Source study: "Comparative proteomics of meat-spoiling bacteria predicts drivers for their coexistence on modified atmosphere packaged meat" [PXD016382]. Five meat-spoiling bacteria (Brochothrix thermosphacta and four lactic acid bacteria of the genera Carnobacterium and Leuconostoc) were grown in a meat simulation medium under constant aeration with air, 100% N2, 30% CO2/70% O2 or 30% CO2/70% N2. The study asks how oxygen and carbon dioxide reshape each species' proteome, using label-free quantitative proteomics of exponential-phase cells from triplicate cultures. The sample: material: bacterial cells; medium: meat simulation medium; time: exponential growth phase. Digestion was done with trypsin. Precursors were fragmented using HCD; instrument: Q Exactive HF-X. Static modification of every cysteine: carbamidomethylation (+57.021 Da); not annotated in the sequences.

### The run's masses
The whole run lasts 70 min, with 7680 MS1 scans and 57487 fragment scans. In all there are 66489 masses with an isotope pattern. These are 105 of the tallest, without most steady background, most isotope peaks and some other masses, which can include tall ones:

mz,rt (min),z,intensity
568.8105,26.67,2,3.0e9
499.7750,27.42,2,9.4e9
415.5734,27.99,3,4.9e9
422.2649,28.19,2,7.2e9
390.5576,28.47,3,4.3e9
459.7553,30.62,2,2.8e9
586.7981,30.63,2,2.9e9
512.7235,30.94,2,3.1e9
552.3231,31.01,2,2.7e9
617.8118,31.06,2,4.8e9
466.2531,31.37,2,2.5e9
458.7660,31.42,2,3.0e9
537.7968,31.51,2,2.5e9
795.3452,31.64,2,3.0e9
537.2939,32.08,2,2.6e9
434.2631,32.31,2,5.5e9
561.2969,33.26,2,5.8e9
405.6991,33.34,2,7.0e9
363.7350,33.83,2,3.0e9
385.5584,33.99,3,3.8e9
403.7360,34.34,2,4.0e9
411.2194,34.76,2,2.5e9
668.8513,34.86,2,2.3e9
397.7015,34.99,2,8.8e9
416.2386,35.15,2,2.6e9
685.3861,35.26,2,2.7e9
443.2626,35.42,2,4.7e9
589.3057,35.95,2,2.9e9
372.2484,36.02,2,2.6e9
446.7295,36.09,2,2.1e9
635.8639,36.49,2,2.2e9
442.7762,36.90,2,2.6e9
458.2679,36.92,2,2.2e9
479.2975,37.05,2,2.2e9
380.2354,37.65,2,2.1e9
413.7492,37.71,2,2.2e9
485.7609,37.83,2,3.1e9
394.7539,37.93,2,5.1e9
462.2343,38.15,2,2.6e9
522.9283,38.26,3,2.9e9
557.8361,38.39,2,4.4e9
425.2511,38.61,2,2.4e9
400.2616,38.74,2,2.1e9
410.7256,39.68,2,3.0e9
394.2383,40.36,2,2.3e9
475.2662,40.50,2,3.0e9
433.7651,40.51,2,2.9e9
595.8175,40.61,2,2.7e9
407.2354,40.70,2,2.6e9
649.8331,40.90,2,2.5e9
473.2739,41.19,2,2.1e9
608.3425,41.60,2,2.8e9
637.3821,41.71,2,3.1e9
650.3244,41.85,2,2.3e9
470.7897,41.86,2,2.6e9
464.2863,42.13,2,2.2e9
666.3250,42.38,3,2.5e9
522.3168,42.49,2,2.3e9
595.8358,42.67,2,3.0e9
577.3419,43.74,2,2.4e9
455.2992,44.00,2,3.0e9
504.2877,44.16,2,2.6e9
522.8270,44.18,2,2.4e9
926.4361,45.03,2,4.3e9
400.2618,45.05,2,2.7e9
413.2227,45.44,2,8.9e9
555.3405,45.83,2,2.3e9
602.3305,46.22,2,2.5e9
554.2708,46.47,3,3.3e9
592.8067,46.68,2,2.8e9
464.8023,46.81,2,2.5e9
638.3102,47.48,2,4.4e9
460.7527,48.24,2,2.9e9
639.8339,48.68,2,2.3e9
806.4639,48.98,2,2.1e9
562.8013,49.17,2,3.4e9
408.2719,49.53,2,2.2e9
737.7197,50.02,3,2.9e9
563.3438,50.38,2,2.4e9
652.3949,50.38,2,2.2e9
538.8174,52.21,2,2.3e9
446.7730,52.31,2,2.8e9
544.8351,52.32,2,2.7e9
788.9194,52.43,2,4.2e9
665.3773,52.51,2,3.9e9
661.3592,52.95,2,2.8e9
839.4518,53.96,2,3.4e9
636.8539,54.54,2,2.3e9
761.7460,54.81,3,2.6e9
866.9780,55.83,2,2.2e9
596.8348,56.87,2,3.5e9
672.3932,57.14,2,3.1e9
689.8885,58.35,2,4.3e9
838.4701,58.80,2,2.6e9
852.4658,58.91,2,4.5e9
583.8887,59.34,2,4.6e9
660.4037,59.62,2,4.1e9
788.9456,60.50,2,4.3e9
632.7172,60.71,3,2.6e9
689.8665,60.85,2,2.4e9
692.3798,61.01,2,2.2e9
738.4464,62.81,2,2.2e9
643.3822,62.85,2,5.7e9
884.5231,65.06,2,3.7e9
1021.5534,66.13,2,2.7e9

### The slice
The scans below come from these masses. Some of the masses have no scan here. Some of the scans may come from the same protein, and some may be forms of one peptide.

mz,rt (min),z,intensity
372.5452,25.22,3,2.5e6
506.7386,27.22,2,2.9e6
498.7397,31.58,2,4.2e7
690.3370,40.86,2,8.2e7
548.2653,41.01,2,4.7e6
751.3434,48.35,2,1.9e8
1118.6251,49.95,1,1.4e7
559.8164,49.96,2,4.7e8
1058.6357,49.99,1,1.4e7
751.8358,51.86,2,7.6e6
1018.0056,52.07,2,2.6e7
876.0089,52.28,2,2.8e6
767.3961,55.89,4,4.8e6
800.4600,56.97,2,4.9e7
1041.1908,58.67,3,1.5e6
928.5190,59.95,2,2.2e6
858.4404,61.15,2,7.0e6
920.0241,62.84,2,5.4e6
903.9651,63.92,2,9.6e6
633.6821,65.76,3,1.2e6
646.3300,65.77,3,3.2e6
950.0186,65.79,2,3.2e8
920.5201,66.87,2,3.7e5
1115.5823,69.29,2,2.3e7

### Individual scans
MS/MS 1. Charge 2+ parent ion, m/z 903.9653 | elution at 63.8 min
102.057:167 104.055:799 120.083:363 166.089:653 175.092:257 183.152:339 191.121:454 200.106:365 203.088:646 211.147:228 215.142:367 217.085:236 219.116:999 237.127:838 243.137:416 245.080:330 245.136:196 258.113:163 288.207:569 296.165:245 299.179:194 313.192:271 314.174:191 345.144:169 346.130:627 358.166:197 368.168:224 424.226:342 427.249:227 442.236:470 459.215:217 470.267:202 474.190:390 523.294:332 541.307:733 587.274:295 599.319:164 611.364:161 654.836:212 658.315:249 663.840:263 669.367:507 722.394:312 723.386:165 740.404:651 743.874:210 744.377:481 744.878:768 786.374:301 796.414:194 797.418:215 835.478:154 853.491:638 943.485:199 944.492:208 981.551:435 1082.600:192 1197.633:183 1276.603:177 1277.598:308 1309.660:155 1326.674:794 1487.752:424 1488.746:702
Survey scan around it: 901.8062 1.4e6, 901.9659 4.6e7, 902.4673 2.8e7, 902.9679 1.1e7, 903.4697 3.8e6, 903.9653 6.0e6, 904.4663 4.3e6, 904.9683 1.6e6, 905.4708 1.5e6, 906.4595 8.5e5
Call: EIAQVQALQTDELMAF [very high, 99%]
Source protein: Pyridoxal 5'-phosphate synthase subunit PdxS (pdxS, A0A1D2KR74)
Explained peaks:
* 102.057 = a1
* 104.055 = Imm-M
* 120.083 = Imm-F
* 166.089 = y1
* 175.092 = MA-CO internal
* 200.106 = AQ internal
* 203.088 = MA internal
* 215.142 = a2
* 217.085 = TD internal
* 219.116 = y2-H2O
* 237.127 = y2
* 243.137 = b2
* 245.080 = DE internal
* 245.136 = LM internal
* 296.165 = b3-H2O
* 299.179 = AQV internal
* 313.192 = IAQ internal
* 314.174 = b3
* 345.144 = QTD internal
* 346.130 = TDE internal
* 358.166 = DEL internal
* 368.168 = y3
* 424.226 = b4-H2O
* 442.236 = b4
* 459.215 = TDEL internal
* 474.190 = QTDE internal
* 523.294 = b5-H2O
* 541.307 = b5
* 669.367 = b6
* 722.394 = b7-H2O
* 740.404 = b7
* 835.478 = b8-H2O
* 853.491 = b8
* 981.551 = b9
* 1082.600 = b10
* 1197.633 = b11
* 1326.674 = b12

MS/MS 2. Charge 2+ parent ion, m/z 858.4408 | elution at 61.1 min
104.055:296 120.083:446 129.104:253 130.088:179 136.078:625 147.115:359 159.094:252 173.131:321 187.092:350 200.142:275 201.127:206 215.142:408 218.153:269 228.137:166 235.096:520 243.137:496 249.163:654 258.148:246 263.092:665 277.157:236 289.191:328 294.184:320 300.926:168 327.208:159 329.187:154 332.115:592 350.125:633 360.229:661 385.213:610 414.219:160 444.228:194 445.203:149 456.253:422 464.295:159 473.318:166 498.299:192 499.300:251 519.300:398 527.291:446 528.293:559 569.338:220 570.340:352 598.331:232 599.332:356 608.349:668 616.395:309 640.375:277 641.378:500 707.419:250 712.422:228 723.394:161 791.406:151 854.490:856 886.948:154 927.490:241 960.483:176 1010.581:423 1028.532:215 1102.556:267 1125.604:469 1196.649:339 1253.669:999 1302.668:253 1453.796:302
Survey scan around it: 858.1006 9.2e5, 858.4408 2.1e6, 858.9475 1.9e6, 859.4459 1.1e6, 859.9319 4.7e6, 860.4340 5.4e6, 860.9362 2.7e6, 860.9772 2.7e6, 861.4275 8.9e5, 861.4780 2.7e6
Call: MMSLGADGVFVGSGIFK [very high, 99%]
Source protein: Pyridoxal 5'-phosphate synthase subunit PdxS (pdxS, A0A1D2KR74)
Explained peaks:
* 104.055 = Imm-M
* 120.083 = Imm-F
* 129.104 = y1-H2O
* 130.088 = y1-NH3
* 147.115 = y1
* 235.096 = a2
* 258.148 = SLG internal
* 263.092 = b2
* 277.157 = y2-NH3
* 294.184 = y2
* 329.187 = SLGA internal
* 332.115 = b3-H2O
* 350.125 = b3
* 445.203 = b4-H2O
* 464.295 = y4
* 608.349 = y6
* 707.419 = y7
* 854.490 = y8
* 1010.581 = y10
* 1125.604 = y11
* 1196.649 = y12
* 1253.669 = y13
* 1453.796 = y15

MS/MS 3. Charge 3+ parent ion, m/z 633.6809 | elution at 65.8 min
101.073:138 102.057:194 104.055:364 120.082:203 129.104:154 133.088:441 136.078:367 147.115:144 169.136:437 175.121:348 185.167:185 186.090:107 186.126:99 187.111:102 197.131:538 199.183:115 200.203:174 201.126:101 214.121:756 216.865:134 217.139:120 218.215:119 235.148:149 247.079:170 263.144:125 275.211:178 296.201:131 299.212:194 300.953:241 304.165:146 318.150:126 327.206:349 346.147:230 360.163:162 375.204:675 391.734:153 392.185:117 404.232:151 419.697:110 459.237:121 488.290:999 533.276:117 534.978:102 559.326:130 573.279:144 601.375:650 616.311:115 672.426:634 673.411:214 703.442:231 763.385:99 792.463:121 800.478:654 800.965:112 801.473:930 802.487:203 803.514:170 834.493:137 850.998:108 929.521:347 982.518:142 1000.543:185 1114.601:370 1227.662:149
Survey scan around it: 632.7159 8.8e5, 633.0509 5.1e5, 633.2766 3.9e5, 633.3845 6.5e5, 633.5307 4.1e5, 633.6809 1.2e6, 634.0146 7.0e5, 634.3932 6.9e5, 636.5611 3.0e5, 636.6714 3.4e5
Call: GGVIMDVINAEQAIIAER [very high, 99%]
Source protein: Pyridoxal 5'-phosphate synthase subunit PdxS (pdxS, A0A1D2KR74)
Explained peaks:
* 101.073 = Imm-Q
* 102.057 = Imm-E
* 104.055 = Imm-M
* 175.121 = y1
* 186.090 = NA internal
* 186.126 = a3
* 214.121 = b3
* 247.079 = MD internal
* 299.212 = a4
* 304.165 = y2
* 327.206 = b4
* 346.147 = MDV internal
* 360.163 = IMD internal
* 375.204 = y3
* 391.734 = y7-H2O 2+
* 459.237 = VIMD internal
* 488.290 = y4
* 573.279 = b6
* 601.375 = y5
* 800.478 = y7
* 929.521 = y8
* 1114.601 = y10

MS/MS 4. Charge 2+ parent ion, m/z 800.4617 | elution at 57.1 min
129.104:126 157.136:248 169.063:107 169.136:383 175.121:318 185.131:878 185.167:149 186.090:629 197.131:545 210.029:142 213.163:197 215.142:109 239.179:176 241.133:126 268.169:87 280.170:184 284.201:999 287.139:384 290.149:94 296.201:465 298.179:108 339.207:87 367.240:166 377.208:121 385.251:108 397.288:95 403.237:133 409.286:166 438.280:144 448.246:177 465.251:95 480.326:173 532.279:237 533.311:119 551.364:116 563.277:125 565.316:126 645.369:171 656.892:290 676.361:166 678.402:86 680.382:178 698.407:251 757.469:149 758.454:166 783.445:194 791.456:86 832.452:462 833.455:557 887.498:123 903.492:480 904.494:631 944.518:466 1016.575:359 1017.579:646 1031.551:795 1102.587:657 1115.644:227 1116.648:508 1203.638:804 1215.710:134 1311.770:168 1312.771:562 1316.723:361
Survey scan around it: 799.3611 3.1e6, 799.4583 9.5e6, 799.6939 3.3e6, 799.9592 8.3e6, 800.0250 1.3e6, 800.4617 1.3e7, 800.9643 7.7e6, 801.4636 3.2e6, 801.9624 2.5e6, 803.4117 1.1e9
Call: ALVLTASGELIELDR [very high, 99%]
Source protein: UDP-N-acetylenolpyruvoylglucosamine reductase (murB, A0A2X0PYL0)
Explained peaks:
* 157.136 = a2
* 175.121 = y1
* 185.131 = b2
* 284.201 = b3
* 290.149 = y2
* 385.251 = VLTA internal
* 397.288 = b4
* 403.237 = y3
* 480.326 = b5-H2O
* 532.279 = y4
* 551.364 = b6-H2O
* 645.369 = y5
* 758.454 = y6
* 791.456 = parent-H2O 2+
* 887.498 = y7
* 944.518 = y8
* 1031.551 = y9
* 1102.587 = y10
* 1203.638 = y11
* 1316.723 = y12
Further peaks fit a co-eluting peptide: ANTPVVLAGVLDATEK/2 at m/z 799.46, with b2 186.090, b3 287.139, y3 377.208, y4 448.246, y5 563.277, y6 676.361, y8 832.452, y9 903.492, y10 1016.575, y11 1115.644, y13 1311.770

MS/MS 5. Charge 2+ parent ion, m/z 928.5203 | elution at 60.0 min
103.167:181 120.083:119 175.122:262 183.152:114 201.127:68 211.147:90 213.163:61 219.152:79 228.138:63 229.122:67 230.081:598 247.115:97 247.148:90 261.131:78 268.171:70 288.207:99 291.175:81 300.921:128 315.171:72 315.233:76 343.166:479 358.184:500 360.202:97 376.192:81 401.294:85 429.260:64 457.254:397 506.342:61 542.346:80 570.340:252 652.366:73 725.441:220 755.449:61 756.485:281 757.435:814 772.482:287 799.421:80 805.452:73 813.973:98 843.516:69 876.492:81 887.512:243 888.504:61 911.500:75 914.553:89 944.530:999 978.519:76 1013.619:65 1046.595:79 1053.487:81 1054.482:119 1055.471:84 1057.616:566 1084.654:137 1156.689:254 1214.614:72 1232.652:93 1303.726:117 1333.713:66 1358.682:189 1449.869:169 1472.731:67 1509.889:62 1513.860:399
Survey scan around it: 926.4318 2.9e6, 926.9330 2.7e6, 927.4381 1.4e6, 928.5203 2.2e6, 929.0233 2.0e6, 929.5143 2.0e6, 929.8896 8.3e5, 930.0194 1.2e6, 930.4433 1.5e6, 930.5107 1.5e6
Call: NDIPLM[Oxidation]VLGN[Deamidated]GSNLIIR [very high, 99%]
Source protein: UDP-N-acetylenolpyruvoylglucosamine reductase (murB, A0A2X0PYL0)
Explained peaks:
* 175.122 = y1
* 183.152 = IP-CO internal
* 201.127 = DI-CO internal
* 211.147 = IP internal
* 213.163 = VL internal
* 228.138 = NL internal
* 229.122 = DI internal
* 230.081 = b2
* 247.115 = M[Oxidation]V internal
* 261.131 = LM[Oxidation] internal
* 288.207 = y2
* 315.171 = a3
* 343.166 = b3
* 358.184 = PLM[Oxidation] internal
* 360.202 = LM[Oxidation]V internal
* 401.294 = y3
* 457.254 = PLM[Oxidation]V internal
* 570.340 = PLM[Oxidation]VL internal
* 652.366 = y12 2+
* 725.441 = y14-CH4SO 2+
* 755.449 = y7-NH3
* 757.435 = y14 2+
* 772.482 = y7
* 799.421 = b7
* 813.973 = y15 2+
* 887.512 = y8
* 944.530 = y9
* 1057.616 = y10
* 1156.689 = y11
* 1303.726 = y12
* 1449.869 = y14-CH4SO
* 1513.860 = y14

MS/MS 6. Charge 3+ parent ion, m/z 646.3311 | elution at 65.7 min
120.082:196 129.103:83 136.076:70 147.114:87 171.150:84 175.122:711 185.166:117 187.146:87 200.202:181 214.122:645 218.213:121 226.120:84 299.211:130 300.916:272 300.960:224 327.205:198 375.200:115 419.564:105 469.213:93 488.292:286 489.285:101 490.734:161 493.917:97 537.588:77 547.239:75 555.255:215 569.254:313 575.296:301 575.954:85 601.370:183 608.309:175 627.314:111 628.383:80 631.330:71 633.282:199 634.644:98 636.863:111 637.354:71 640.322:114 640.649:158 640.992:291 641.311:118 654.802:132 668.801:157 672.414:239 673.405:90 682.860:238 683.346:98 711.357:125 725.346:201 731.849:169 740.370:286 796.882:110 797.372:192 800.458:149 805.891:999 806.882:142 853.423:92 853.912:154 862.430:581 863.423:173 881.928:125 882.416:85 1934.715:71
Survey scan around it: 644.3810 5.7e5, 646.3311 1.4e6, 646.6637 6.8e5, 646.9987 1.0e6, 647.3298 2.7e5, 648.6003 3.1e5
Relative to scan 3, this peptide measures about 37.95 Da heavier. Recurring here: scan 3's b3, b4, y1, y3, y4 and y5.
Call: GGVIMDVINAEQAIIAER with a calcium ion in place of two protons (+37.947 Da); the site is not settled [high, 90%]
Source protein: Pyridoxal 5'-phosphate synthase subunit PdxS (pdxS, A0A1D2KR74)
Explained peaks:
* 175.122 = y1
* 214.122 = b3
* 299.211 = a4
* 327.205 = b4
* 375.200 = y3
* 488.292 = y4
* 601.370 = y5
* 640.322 = parent-H2O 3+
* 640.649 = parent-NH3 3+
* 672.414 = y6
* 731.849 = y13-NH3 2+
* 740.370 = y13 2+
* 796.882 = y14-H2O 2+
* 797.372 = y14-NH3 2+
* 800.458 = y7
* 805.891 = y14 2+
* 853.423 = y15-H2O 2+
* 853.912 = y15-NH3 2+
* 862.430 = y15 2+

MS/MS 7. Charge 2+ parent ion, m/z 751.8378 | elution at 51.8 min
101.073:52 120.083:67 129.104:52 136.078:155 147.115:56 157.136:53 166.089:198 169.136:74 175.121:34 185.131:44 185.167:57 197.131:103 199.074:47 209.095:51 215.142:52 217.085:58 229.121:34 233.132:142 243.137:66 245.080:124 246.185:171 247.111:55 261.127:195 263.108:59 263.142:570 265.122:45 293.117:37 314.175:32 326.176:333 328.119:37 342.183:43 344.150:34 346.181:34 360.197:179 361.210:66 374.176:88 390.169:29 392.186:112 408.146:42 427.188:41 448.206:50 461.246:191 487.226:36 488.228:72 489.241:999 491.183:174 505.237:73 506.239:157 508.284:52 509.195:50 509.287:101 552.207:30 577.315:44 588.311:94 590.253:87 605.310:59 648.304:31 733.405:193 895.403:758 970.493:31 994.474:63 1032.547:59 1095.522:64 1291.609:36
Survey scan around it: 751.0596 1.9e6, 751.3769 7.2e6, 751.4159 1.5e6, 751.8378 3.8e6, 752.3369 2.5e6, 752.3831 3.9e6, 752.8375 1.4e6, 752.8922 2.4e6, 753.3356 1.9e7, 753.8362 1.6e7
Call: N[Deamidated]EYTVPFVCGCR [very high, 99%]
Source protein: Pyridoxal 5'-phosphate synthase subunit PdxS (pdxS, A0A1D2KR74)
Explained peaks:
* 120.083 = Imm-F
* 136.078 = Imm-Y
* 175.121 = y1
* 217.085 = a2
* 245.080 = b2
* 408.146 = b3
* 448.206 = y7 2+
* 461.246 = YTVP internal
* 491.183 = b4-H2O
* 509.195 = b4
* 552.207 = y4
* 590.253 = b5-H2O
* 895.403 = y7
* 994.474 = y8
* 1095.522 = y9

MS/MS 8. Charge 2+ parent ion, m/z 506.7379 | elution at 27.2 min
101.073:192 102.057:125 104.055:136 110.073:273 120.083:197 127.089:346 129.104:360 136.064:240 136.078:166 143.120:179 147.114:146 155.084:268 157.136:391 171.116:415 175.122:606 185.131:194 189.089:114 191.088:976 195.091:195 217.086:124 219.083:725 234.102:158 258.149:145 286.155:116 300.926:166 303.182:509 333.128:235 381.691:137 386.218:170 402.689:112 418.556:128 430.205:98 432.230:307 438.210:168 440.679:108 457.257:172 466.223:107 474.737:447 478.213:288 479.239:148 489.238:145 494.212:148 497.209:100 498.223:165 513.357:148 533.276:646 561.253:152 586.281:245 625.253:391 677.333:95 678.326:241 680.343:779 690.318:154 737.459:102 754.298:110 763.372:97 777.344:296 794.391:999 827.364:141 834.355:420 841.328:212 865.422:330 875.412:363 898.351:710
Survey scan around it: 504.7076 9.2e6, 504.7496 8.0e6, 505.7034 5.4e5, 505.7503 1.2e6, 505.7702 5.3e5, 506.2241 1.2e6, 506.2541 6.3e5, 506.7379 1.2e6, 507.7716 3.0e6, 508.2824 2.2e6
Call: M[Oxidation]ANFTEQR [very high, 99%]
Source protein: UDP-N-acetylenolpyruvoylglucosamine reductase (murB, A0A2X0PYL0)
Explained peaks:
* 101.073 = Imm-Q
* 102.057 = Imm-E
* 104.055 = Imm-M
* 120.083 = Imm-F
* 155.084 = b2-CH4SO
* 175.122 = y1
* 191.088 = a2
* 219.083 = b2
* 286.155 = y2-NH3
* 303.182 = y2
* 333.128 = b3
* 432.230 = y3
* 474.737 = parent-CH4SO 2+
* 498.223 = parent-NH3 2+
* 533.276 = y4
* 680.343 = y5
* 794.391 = y6
* 865.422 = y7
Further peaks fit a co-eluting peptide: IGSEMGM[Oxidation]DR/2 at m/z 506.22, with b2 171.116, b3 258.149, y4 494.212, y5 625.253, y6 754.298, y7 841.328, y8 898.351

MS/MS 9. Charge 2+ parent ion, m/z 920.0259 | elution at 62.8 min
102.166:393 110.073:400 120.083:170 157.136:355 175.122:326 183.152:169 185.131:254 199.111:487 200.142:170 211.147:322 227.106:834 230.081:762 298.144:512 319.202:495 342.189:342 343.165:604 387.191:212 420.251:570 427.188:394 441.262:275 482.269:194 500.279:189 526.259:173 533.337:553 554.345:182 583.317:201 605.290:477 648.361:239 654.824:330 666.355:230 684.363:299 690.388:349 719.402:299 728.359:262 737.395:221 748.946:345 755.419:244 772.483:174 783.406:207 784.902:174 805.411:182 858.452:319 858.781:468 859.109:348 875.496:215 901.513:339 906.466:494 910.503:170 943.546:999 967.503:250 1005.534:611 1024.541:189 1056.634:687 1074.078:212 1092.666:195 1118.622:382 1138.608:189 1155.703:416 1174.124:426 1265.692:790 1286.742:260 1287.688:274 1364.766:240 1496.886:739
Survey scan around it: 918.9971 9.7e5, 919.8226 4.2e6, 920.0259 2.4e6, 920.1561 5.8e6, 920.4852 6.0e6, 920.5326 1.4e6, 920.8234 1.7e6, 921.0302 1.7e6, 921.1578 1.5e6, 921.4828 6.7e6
Compared with scan 5, the neutral mass is about 16.99 Da lighter. The peaks in common include scan 5's b2, b3, y1 and y7. Shifted by that mass, divided by the ion's charge: that scan's y12 to 1286.742, y14 to 1496.886, y14 2+ to 748.946.
Call: NDIPLMVLGNGSNLIIR [high, 90%]
Source protein: UDP-N-acetylenolpyruvoylglucosamine reductase (murB, A0A2X0PYL0)
Explained peaks:
* 175.122 = y1
* 230.081 = b2
* 342.189 = PLM internal
* 343.165 = b3
* 441.262 = PLMV internal
* 554.345 = PLMVL internal
* 748.946 = y14 2+
* 772.483 = y7
* 943.546 = y9
* 1056.634 = y10
* 1155.703 = y11
* 1286.742 = y12
* 1496.886 = y14

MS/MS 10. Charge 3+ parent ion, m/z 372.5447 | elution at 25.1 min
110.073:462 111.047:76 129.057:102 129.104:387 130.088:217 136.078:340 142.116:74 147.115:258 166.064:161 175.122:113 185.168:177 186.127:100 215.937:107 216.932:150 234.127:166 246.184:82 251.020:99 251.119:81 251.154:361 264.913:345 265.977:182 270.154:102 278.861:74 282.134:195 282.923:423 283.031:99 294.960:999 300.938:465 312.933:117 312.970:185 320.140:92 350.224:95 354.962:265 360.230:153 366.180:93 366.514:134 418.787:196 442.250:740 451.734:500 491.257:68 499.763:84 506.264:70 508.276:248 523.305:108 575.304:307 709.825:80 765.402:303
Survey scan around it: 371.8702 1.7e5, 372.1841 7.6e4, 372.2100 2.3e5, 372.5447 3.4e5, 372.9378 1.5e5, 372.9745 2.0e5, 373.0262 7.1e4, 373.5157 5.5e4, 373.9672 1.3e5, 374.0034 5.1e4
Call: VIHQNYNVK as its M+1 isotope [very high, 99%]
Source protein: UDP-N-acetylenolpyruvoylglucosamine reductase (murB, A0A2X0PYL0)
Explained peaks:
* 110.073 = Imm-H
* 129.104 = y1-H2O
* 130.088 = y1-NH3
* 136.078 = Imm-Y
* 147.115 = y1
* 185.168 = a2
* 246.184 = y2
* 350.224 = b3
* 360.230 = y3
* 451.734 = y7 2+
* 499.763 = y8-NH3 2+
* 506.264 = y4-NH3
* 508.276 = y8 2+
* 575.304 = b5-NH3
* 765.402 = y6

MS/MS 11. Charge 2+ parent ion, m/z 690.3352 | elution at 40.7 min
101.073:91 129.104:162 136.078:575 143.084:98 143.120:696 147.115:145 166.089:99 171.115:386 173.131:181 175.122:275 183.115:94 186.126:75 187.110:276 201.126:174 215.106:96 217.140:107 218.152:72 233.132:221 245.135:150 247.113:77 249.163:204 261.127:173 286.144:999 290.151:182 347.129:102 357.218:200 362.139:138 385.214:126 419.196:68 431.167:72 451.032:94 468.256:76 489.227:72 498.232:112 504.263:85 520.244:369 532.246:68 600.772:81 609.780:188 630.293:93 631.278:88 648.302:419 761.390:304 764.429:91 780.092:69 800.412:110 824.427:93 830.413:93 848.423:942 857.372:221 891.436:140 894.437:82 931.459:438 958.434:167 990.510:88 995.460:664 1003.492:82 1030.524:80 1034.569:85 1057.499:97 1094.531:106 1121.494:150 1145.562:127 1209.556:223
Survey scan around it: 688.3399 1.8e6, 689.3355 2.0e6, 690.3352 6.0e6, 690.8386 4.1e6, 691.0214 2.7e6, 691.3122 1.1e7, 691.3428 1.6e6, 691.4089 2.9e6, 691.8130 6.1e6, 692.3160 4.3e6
Call: GIDVM[Oxidation]SLQTEDR [very high, 99%]
Source protein: Pyridoxal 5'-phosphate synthase subunit PdxS (pdxS, A0A1D2KR74)
Explained peaks:
* 101.073 = Imm-Q
* 143.120 = a2
* 171.115 = b2
* 173.131 = SL-CO internal
* 175.122 = y1
* 183.115 = SL-H2O internal
* 187.110 = DV-CO internal
* 201.126 = SL internal
* 215.106 = DV internal
* 247.113 = VM[Oxidation] internal
* 286.144 = b3
* 290.151 = y2
* 357.218 = a4
* 385.214 = b4
* 419.196 = y3
* 468.256 = b5-CH4SO
* 489.227 = y8-H2O 2+
* 498.232 = y8 2+
* 520.244 = y4
* 532.246 = b5
* 630.293 = y5-H2O
* 631.278 = y5-NH3
* 648.302 = y5
* 761.390 = y6
* 830.413 = y7-H2O
* 848.423 = y7
* 931.459 = y8-CH4SO
* 995.460 = y8
* 1094.531 = y9
* 1145.562 = y10-CH4SO
* 1209.556 = y10

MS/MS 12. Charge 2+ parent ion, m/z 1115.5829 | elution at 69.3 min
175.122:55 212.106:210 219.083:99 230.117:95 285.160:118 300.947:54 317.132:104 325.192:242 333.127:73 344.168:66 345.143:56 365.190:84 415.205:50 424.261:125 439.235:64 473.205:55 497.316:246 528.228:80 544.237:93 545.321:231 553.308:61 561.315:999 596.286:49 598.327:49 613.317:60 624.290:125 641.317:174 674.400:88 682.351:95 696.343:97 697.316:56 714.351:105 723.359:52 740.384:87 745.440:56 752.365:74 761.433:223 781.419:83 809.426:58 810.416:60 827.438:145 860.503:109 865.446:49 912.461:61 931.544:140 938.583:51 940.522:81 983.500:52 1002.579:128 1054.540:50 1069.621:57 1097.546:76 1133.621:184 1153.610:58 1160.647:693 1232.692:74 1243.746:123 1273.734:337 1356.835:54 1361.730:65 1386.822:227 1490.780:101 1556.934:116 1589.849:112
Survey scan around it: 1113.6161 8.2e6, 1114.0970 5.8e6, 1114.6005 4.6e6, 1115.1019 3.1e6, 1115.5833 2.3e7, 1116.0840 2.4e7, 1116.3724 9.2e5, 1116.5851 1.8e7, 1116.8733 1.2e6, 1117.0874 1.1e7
Call: MANPNIVEEVMAAVSIPVM[Oxidation]AK [very high, 99%]
Source protein: Pyridoxal 5'-phosphate synthase subunit PdxS (pdxS, A0A1D2KR74)
Explained peaks:
* 317.132 = b3
* 325.192 = PNI internal
* 344.168 = PVM[Oxidation] internal
* 365.190 = y3
* 415.205 = PVM[Oxidation]A internal
* 424.261 = PNIV internal
* 439.235 = NPNI internal
* 497.316 = y5-CH4SO
* 528.228 = b5
* 553.308 = PNIVE internal
* 561.315 = y5
* 613.317 = a6
* 624.290 = b6-NH3
* 641.317 = b6
* 674.400 = y6
* 682.351 = PNIVEE internal
* 723.359 = b7-NH3
* 740.384 = b7
* 761.433 = y7
* 860.503 = y8
* 931.544 = y9
* 938.583 = y10-CH4SO
* 1002.579 = y10
* 1069.621 = y11-CH4SO
* 1097.546 = b10
* 1133.621 = y11
* 1232.692 = y12
* 1361.730 = y13
* 1490.780 = y14
* 1589.849 = y15

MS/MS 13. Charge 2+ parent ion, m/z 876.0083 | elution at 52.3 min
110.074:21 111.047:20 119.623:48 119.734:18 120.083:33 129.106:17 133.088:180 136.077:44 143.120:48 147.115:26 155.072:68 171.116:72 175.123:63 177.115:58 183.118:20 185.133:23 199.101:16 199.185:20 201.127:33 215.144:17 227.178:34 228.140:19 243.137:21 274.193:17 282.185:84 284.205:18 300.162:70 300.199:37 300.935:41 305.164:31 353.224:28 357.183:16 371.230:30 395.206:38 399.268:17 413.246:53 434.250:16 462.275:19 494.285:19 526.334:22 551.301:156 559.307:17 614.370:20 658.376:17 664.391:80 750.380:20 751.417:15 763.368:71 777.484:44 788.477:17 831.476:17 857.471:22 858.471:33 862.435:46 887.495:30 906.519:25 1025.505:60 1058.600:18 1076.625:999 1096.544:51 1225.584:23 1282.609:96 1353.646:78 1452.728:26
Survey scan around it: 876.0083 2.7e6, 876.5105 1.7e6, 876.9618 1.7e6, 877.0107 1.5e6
Call: unassigned

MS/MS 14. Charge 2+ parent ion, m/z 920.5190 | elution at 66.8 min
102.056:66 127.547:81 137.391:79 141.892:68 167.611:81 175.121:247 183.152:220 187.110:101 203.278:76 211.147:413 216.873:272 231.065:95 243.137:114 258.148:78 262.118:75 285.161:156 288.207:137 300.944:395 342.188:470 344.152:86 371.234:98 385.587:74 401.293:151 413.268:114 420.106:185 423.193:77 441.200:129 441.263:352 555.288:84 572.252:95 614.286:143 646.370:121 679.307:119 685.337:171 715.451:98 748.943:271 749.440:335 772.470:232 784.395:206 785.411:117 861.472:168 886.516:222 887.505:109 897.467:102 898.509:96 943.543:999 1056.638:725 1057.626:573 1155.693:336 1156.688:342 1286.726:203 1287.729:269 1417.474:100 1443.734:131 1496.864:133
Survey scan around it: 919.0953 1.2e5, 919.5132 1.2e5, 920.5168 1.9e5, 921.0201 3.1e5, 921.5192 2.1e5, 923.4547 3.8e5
Compared with scan 9, the neutral mass is about 0.99 Da heavier. Shared peaks include that scan's y1, y7, y9, y10, y11, y12, y14 and y14 2+. Shifted by that mass: that scan's b2 to 231.065, b3 to 344.152.
Call: N[Deamidated]DIPLMVLGNGSNLIIR [very high, 98%]
Source protein: UDP-N-acetylenolpyruvoylglucosamine reductase (murB, A0A2X0PYL0)
Explained peaks:
* 175.121 = y1
* 231.065 = b2
* 288.207 = y2
* 342.188 = PLM internal
* 344.152 = b3
* 401.293 = y3
* 423.193 = b4-H2O
* 441.200 = b4
* 685.337 = b6
* 715.451 = y6
* 748.943 = y14 2+
* 749.440 = y14 2+ isotope
* 772.470 = y7
* 784.395 = b7
* 886.516 = y8
* 897.467 = b8
* 943.543 = y9
* 1056.638 = y10
* 1155.693 = y11
* 1156.688 = y11 isotope
* 1286.726 = y12
* 1287.729 = y12 isotope
* 1496.864 = y14

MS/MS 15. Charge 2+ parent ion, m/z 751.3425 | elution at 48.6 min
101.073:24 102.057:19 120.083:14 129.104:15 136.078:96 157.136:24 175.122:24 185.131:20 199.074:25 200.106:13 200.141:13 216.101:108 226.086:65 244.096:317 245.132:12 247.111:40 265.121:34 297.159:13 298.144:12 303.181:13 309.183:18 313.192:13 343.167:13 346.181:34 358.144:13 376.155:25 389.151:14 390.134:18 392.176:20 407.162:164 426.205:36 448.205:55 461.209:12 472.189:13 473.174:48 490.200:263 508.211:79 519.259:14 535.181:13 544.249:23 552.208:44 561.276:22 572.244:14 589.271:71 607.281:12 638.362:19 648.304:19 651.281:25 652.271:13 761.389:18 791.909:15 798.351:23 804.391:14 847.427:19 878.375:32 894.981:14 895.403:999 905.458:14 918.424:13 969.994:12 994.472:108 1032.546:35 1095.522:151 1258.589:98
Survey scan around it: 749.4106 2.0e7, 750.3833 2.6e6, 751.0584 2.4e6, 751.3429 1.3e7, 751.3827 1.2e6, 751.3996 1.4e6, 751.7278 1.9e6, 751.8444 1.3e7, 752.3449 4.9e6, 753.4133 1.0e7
Compared with scan 7, the neutral mass is about 0.99 Da lighter. Recurring here: scan 7's y1, y4, y7, y7 2+, y8 and y9. Moved by the same mass: scan 7's b2 to 244.096, b3 to 407.162, b4 to 508.211.
Call: NEYTVPFVCGCR [very high, 99%]
Source protein: Pyridoxal 5'-phosphate synthase subunit PdxS (pdxS, A0A1D2KR74)
Explained peaks:
* 102.057 = Imm-E
* 120.083 = Imm-F
* 136.078 = Imm-Y
* 175.122 = y1
* 216.101 = a2
* 226.086 = b2-H2O
* 244.096 = b2
* 245.132 = PF internal
* 247.111 = YT-H2O internal
* 265.121 = YT internal
* 389.151 = b3-H2O
* 390.134 = b3-NH3
* 392.176 = y3
* 407.162 = b3
* 448.205 = y7 2+
* 490.200 = b4-H2O
* 508.211 = b4
* 535.181 = y4-NH3
* 552.208 = y4
* 589.271 = b5-H2O
* 607.281 = b5
* 651.281 = y5
* 798.351 = y6
* 878.375 = y7-NH3
* 895.403 = y7
* 994.472 = y8
* 1095.522 = y9
* 1258.589 = y10

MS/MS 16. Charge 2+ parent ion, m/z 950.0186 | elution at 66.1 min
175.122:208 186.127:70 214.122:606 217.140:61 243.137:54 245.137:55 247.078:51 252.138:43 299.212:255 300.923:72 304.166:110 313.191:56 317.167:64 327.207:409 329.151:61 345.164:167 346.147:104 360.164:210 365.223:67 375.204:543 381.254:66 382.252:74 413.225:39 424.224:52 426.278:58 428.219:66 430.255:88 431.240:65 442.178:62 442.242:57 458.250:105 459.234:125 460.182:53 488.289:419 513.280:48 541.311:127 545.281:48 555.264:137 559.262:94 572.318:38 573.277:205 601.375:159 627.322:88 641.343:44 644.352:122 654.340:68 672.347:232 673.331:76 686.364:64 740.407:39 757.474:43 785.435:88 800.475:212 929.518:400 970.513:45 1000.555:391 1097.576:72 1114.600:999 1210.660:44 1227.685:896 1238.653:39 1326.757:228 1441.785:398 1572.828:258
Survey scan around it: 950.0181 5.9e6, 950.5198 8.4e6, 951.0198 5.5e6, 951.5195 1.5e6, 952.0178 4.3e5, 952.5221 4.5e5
Same neutral mass as scan 3, at another charge and at about the same time. Shared peaks include that scan's y1, y2, y3, y4, y5, y7, y8 and y10.
Call: GGVIMDVINAEQAIIAER [very high, 99%]
Source protein: Pyridoxal 5'-phosphate synthase subunit PdxS (pdxS, A0A1D2KR74)
Explained peaks:
* 175.122 = y1
* 186.127 = a3
* 214.122 = b3
* 217.140 = IM-CO internal
* 245.137 = IM internal
* 247.078 = MD internal
* 299.212 = a4
* 304.166 = y2
* 313.191 = QAI internal
* 327.207 = b4
* 329.151 = AEQ internal
* 346.147 = MDV internal
* 360.164 = IMD internal
* 375.204 = y3
* 426.278 = QAII internal
* 428.219 = INAE internal
* 430.255 = a5
* 458.250 = b5
* 459.234 = VIMD internal
* 488.289 = y4
* 545.281 = a6
* 555.264 = b6-H2O
* 573.277 = b6
* 601.375 = y5
* 644.352 = a7
* 654.340 = b7-H2O
* 672.347 = b7
* 785.435 = b8
* 800.475 = y7
* 929.518 = y8
* 970.513 = b10
* 1000.555 = y9
* 1097.576 = y10-NH3
* 1114.600 = y10
* 1210.660 = y11-NH3
* 1227.685 = y11
* 1326.757 = y12
* 1441.785 = y13
* 1572.828 = y14

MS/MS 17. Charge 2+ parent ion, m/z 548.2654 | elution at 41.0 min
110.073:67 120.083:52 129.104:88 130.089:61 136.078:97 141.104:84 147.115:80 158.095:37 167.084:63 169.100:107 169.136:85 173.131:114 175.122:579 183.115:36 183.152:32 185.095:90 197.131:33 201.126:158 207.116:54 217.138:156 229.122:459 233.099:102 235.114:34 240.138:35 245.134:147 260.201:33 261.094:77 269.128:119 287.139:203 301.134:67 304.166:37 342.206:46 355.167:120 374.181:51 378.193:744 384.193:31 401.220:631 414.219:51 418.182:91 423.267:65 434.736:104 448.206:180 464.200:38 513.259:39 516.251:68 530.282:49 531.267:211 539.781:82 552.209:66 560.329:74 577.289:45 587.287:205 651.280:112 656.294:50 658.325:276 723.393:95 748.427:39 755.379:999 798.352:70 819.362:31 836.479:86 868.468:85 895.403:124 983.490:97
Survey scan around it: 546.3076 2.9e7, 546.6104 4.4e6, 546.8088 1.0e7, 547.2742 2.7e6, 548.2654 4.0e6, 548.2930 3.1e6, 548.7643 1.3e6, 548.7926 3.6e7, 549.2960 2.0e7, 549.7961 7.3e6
Against scan 15, this peptide measures about 406.15 Da lighter. The peaks in common include scan 15's y1, y4, y5, y6, y7 and y7 2+. Moved by the same mass: scan 15's b5 to 201.126 (b2 here).
Call: TVPFVCGCR [very high, 99%]
Source protein: Pyridoxal 5'-phosphate synthase subunit PdxS (pdxS, A0A1D2KR74)
Explained peaks:
* 120.083 = Imm-F
* 158.095 = y1-NH3
* 173.131 = a2
* 175.122 = y1
* 183.115 = b2-H2O
* 201.126 = b2
* 448.206 = y7 2+
* 552.209 = y4
* 651.280 = y5
* 798.352 = y6
* 895.403 = y7

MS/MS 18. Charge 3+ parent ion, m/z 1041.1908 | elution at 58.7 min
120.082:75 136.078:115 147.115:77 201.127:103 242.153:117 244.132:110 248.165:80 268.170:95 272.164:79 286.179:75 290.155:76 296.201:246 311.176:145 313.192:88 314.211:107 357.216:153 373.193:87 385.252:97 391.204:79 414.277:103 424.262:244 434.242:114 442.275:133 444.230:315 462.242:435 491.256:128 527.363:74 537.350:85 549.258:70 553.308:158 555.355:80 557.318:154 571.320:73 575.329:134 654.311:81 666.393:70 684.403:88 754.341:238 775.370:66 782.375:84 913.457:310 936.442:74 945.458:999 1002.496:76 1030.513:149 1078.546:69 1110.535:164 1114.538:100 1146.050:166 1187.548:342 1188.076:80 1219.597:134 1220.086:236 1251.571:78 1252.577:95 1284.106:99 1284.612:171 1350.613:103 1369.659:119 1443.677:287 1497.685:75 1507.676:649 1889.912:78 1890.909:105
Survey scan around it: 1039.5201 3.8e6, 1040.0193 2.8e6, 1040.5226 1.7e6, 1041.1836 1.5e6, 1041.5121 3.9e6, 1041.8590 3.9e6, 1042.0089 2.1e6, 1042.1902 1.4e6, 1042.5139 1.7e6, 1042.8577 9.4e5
Call: LSLAGLEFACGIPGSVGGALHM[Oxidation]NAGAYGGETK [high, 90%]
Source protein: UDP-N-acetylenolpyruvoylglucosamine reductase (murB, A0A2X0PYL0)
Explained peaks:
* 120.082 = Imm-F
* 136.078 = Imm-Y
* 147.115 = y1
* 201.127 = b2
* 242.153 = LAG internal
* 244.132 = GSV internal
* 248.165 = y2
* 268.170 = GIP internal
* 272.164 = SLA internal
* 296.201 = b3-H2O
* 314.211 = b3
* 385.252 = b4
* 414.277 = a5
* 424.262 = b5-H2O
* 442.275 = b5
* 491.256 = y5
* 527.363 = a6
* 537.350 = b6-H2O
* 555.355 = b6
* 666.393 = b7-H2O
* 684.403 = b7
* 775.370 = y16 2+
* 782.375 = y8
* 913.457 = y20-CH4SO 2+
* 945.458 = y20 2+
* 1030.513 = y22 2+
* 1110.535 = y23 2+
* 1146.050 = y24 2+
* 1219.597 = y25 2+
* 1251.571 = y12
* 1252.577 = y12 isotope
* 1284.106 = y26 2+
* 1284.612 = y26 2+ isotope
* 1889.912 = y20
* 1890.909 = y20 isotope

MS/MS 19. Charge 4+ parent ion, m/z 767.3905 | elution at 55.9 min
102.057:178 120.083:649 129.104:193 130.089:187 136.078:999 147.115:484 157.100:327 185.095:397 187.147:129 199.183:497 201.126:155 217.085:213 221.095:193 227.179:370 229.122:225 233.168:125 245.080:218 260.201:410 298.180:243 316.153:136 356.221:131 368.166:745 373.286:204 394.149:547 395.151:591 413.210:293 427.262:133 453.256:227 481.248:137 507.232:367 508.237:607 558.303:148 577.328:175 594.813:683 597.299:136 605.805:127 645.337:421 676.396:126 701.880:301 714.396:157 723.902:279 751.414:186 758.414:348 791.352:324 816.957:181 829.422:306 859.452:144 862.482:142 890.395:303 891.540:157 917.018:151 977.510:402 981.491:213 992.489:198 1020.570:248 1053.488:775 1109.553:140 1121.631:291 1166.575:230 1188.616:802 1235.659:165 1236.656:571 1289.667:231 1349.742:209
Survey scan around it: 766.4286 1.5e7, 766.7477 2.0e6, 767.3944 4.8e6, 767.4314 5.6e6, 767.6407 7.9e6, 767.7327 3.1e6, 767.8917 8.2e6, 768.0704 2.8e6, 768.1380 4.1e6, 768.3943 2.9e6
Call: ILEAMGVDYIDESEVLTPADEEHHLLK [very high, 99%]
Source protein: Pyridoxal 5'-phosphate synthase subunit PdxS (pdxS, A0A1D2KR74)
Explained peaks:
* 102.057 = Imm-E
* 129.104 = y1-H2O
* 130.089 = y1-NH3
* 136.078 = Imm-Y
* 147.115 = y1
* 187.147 = y3 2+
* 199.183 = a2
* 227.179 = b2
* 260.201 = y2
* 316.153 = SEV internal
* 356.221 = b3
* 373.286 = y3
* 427.262 = b4
* 453.256 = y7 2+
* 558.303 = b5
* 594.813 = y10 2+
* 645.337 = y11 2+
* 701.880 = y12 2+
* 714.396 = b7
* 751.414 = y13 2+
* 829.422 = b8
* 859.452 = y15 2+
* 981.491 = y17 2+
* 992.489 = b9
* 1188.616 = y10
* 1289.667 = y11

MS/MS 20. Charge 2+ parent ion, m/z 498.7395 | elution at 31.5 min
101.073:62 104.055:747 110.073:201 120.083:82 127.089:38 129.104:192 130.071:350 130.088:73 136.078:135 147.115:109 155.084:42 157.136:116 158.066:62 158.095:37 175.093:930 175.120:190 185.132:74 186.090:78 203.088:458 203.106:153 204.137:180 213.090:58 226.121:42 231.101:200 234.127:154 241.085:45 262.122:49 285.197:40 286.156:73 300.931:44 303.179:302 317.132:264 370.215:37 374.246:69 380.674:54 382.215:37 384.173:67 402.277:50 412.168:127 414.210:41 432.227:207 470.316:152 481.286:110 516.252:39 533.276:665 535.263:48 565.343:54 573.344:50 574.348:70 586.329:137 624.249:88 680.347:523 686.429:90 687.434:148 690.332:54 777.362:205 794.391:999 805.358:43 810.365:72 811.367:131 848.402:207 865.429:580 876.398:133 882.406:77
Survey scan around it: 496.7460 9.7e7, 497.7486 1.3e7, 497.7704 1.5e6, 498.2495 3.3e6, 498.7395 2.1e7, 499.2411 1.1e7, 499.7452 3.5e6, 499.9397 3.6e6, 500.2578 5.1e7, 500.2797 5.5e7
Compared with scan 8, the neutral mass is about 16.00 Da lighter. The peaks in common include scan 8's y1, y2, y3, y4, y5, y6 and y7. Moved by the same mass: that scan's b2 to 203.088, b3 to 317.132.
Call: MANFTEQR [very high, 99%]
Source protein: UDP-N-acetylenolpyruvoylglucosamine reductase (murB, A0A2X0PYL0)
Explained peaks:
* 101.073 = Imm-Q
* 104.055 = Imm-M
* 120.083 = Imm-F
* 158.095 = y1-NH3
* 175.093 = a2
* 175.120 = y1
* 186.090 = AN internal
* 203.088 = b2
* 203.106 = TE-CO internal
* 213.090 = TE-H2O internal
* 231.101 = TE internal
* 234.127 = NF-CO internal
* 262.122 = NF internal
* 286.156 = y2-NH3
* 303.179 = y2
* 317.132 = b3
* 432.227 = y3
* 516.252 = y4-NH3
* 533.276 = y4
* 680.347 = y5
* 777.362 = y6-NH3
* 794.391 = y6
* 848.402 = y7-NH3
* 865.429 = y7

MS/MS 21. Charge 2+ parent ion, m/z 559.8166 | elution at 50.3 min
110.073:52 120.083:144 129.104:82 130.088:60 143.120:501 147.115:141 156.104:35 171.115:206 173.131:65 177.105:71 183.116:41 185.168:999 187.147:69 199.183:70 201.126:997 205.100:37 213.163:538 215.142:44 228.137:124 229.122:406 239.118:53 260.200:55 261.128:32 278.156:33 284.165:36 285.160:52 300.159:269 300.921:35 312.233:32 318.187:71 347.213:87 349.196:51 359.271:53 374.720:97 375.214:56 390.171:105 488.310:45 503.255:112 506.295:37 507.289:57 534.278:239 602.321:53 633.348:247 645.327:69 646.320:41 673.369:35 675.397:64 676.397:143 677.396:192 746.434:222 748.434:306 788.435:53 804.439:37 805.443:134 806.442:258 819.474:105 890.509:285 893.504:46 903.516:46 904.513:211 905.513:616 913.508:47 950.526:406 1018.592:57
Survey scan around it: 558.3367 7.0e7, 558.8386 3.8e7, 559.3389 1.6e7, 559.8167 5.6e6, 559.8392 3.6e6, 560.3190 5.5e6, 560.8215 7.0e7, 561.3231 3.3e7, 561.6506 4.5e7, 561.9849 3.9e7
Call: DIAAPYELVK [very high, 98%]
Source protein: Pyridoxal 5'-phosphate synthase subunit PdxS (pdxS, A0A1D2KR74)
Explained peaks:
* 129.104 = y1-H2O
* 130.088 = y1-NH3
* 147.115 = y1
* 201.126 = a2
* 229.122 = b2
* 300.159 = b3
* 359.271 = y3
* 374.720 = y6 2+
* 390.171 = PYE internal
* 488.310 = y4
* 503.255 = PYEL internal
* 748.434 = y6
* 819.474 = y7
* 890.509 = y8

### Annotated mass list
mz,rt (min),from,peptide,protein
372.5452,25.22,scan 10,VIHQNYNVK as its M+1 isotope,murB
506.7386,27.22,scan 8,M[Oxidation]ANFTEQR,murB
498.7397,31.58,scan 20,MANFTEQR,murB
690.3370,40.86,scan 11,GIDVM[Oxidation]SLQTEDR,pdxS
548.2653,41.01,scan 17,TVPFVCGCR,pdxS
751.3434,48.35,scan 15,NEYTVPFVCGCR,pdxS
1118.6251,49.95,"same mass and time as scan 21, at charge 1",DIAAPYELVK,pdxS
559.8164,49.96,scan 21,DIAAPYELVK,pdxS
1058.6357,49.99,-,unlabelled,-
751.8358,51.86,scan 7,N[Deamidated]EYTVPFVCGCR,pdxS
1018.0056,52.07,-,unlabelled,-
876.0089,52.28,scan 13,unlabelled,-
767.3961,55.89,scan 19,ILEAMGVDYIDESEVLTPADEEHHLLK,pdxS
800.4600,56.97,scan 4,ALVLTASGELIELDR,murB
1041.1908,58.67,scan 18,LSLAGLEFACGIPGSVGGALHM[Oxidation]NAGAYGGETK,murB
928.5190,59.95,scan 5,NDIPLM[Oxidation]VLGN[Deamidated]GSNLIIR,murB
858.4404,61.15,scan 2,MMSLGADGVFVGSGIFK,pdxS
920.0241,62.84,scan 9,NDIPLMVLGNGSNLIIR,murB
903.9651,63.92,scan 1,EIAQVQALQTDELMAF,pdxS
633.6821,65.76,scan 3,GGVIMDVINAEQAIIAER,pdxS
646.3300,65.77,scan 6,GGVIMDVINAEQAIIAER + a calcium ion in place of two protons (+37.947 Da) (site open),pdxS
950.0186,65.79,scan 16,GGVIMDVINAEQAIIAER,pdxS
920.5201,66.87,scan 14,N[Deamidated]DIPLMVLGNGSNLIIR,murB
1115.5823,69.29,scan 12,MANPNIVEEVMAAVSIPVM[Oxidation]AK,pdxS

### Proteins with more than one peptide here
- Scans 1, 2, 3, 6, 7, 11, 12, 15, 16, 17, 19 and 21: 9 peptides of Pyridoxal 5'-phosphate synthase subunit PdxS (pdxS, A0A1D2KR74). These scans cover residues 20-37, 62-82, 93-131, 171-186, 189-198, 225-241 and 278-289 of its 295 residues.
- Scans 4, 5, 8, 9, 10, 14, 18 and 20: 5 peptides of UDP-N-acetylenolpyruvoylglucosamine reductase (murB, A0A2X0PYL0). These scans cover residues 58-74, 116-147, 153-167, 207-214 and 285-293 of its 307 residues.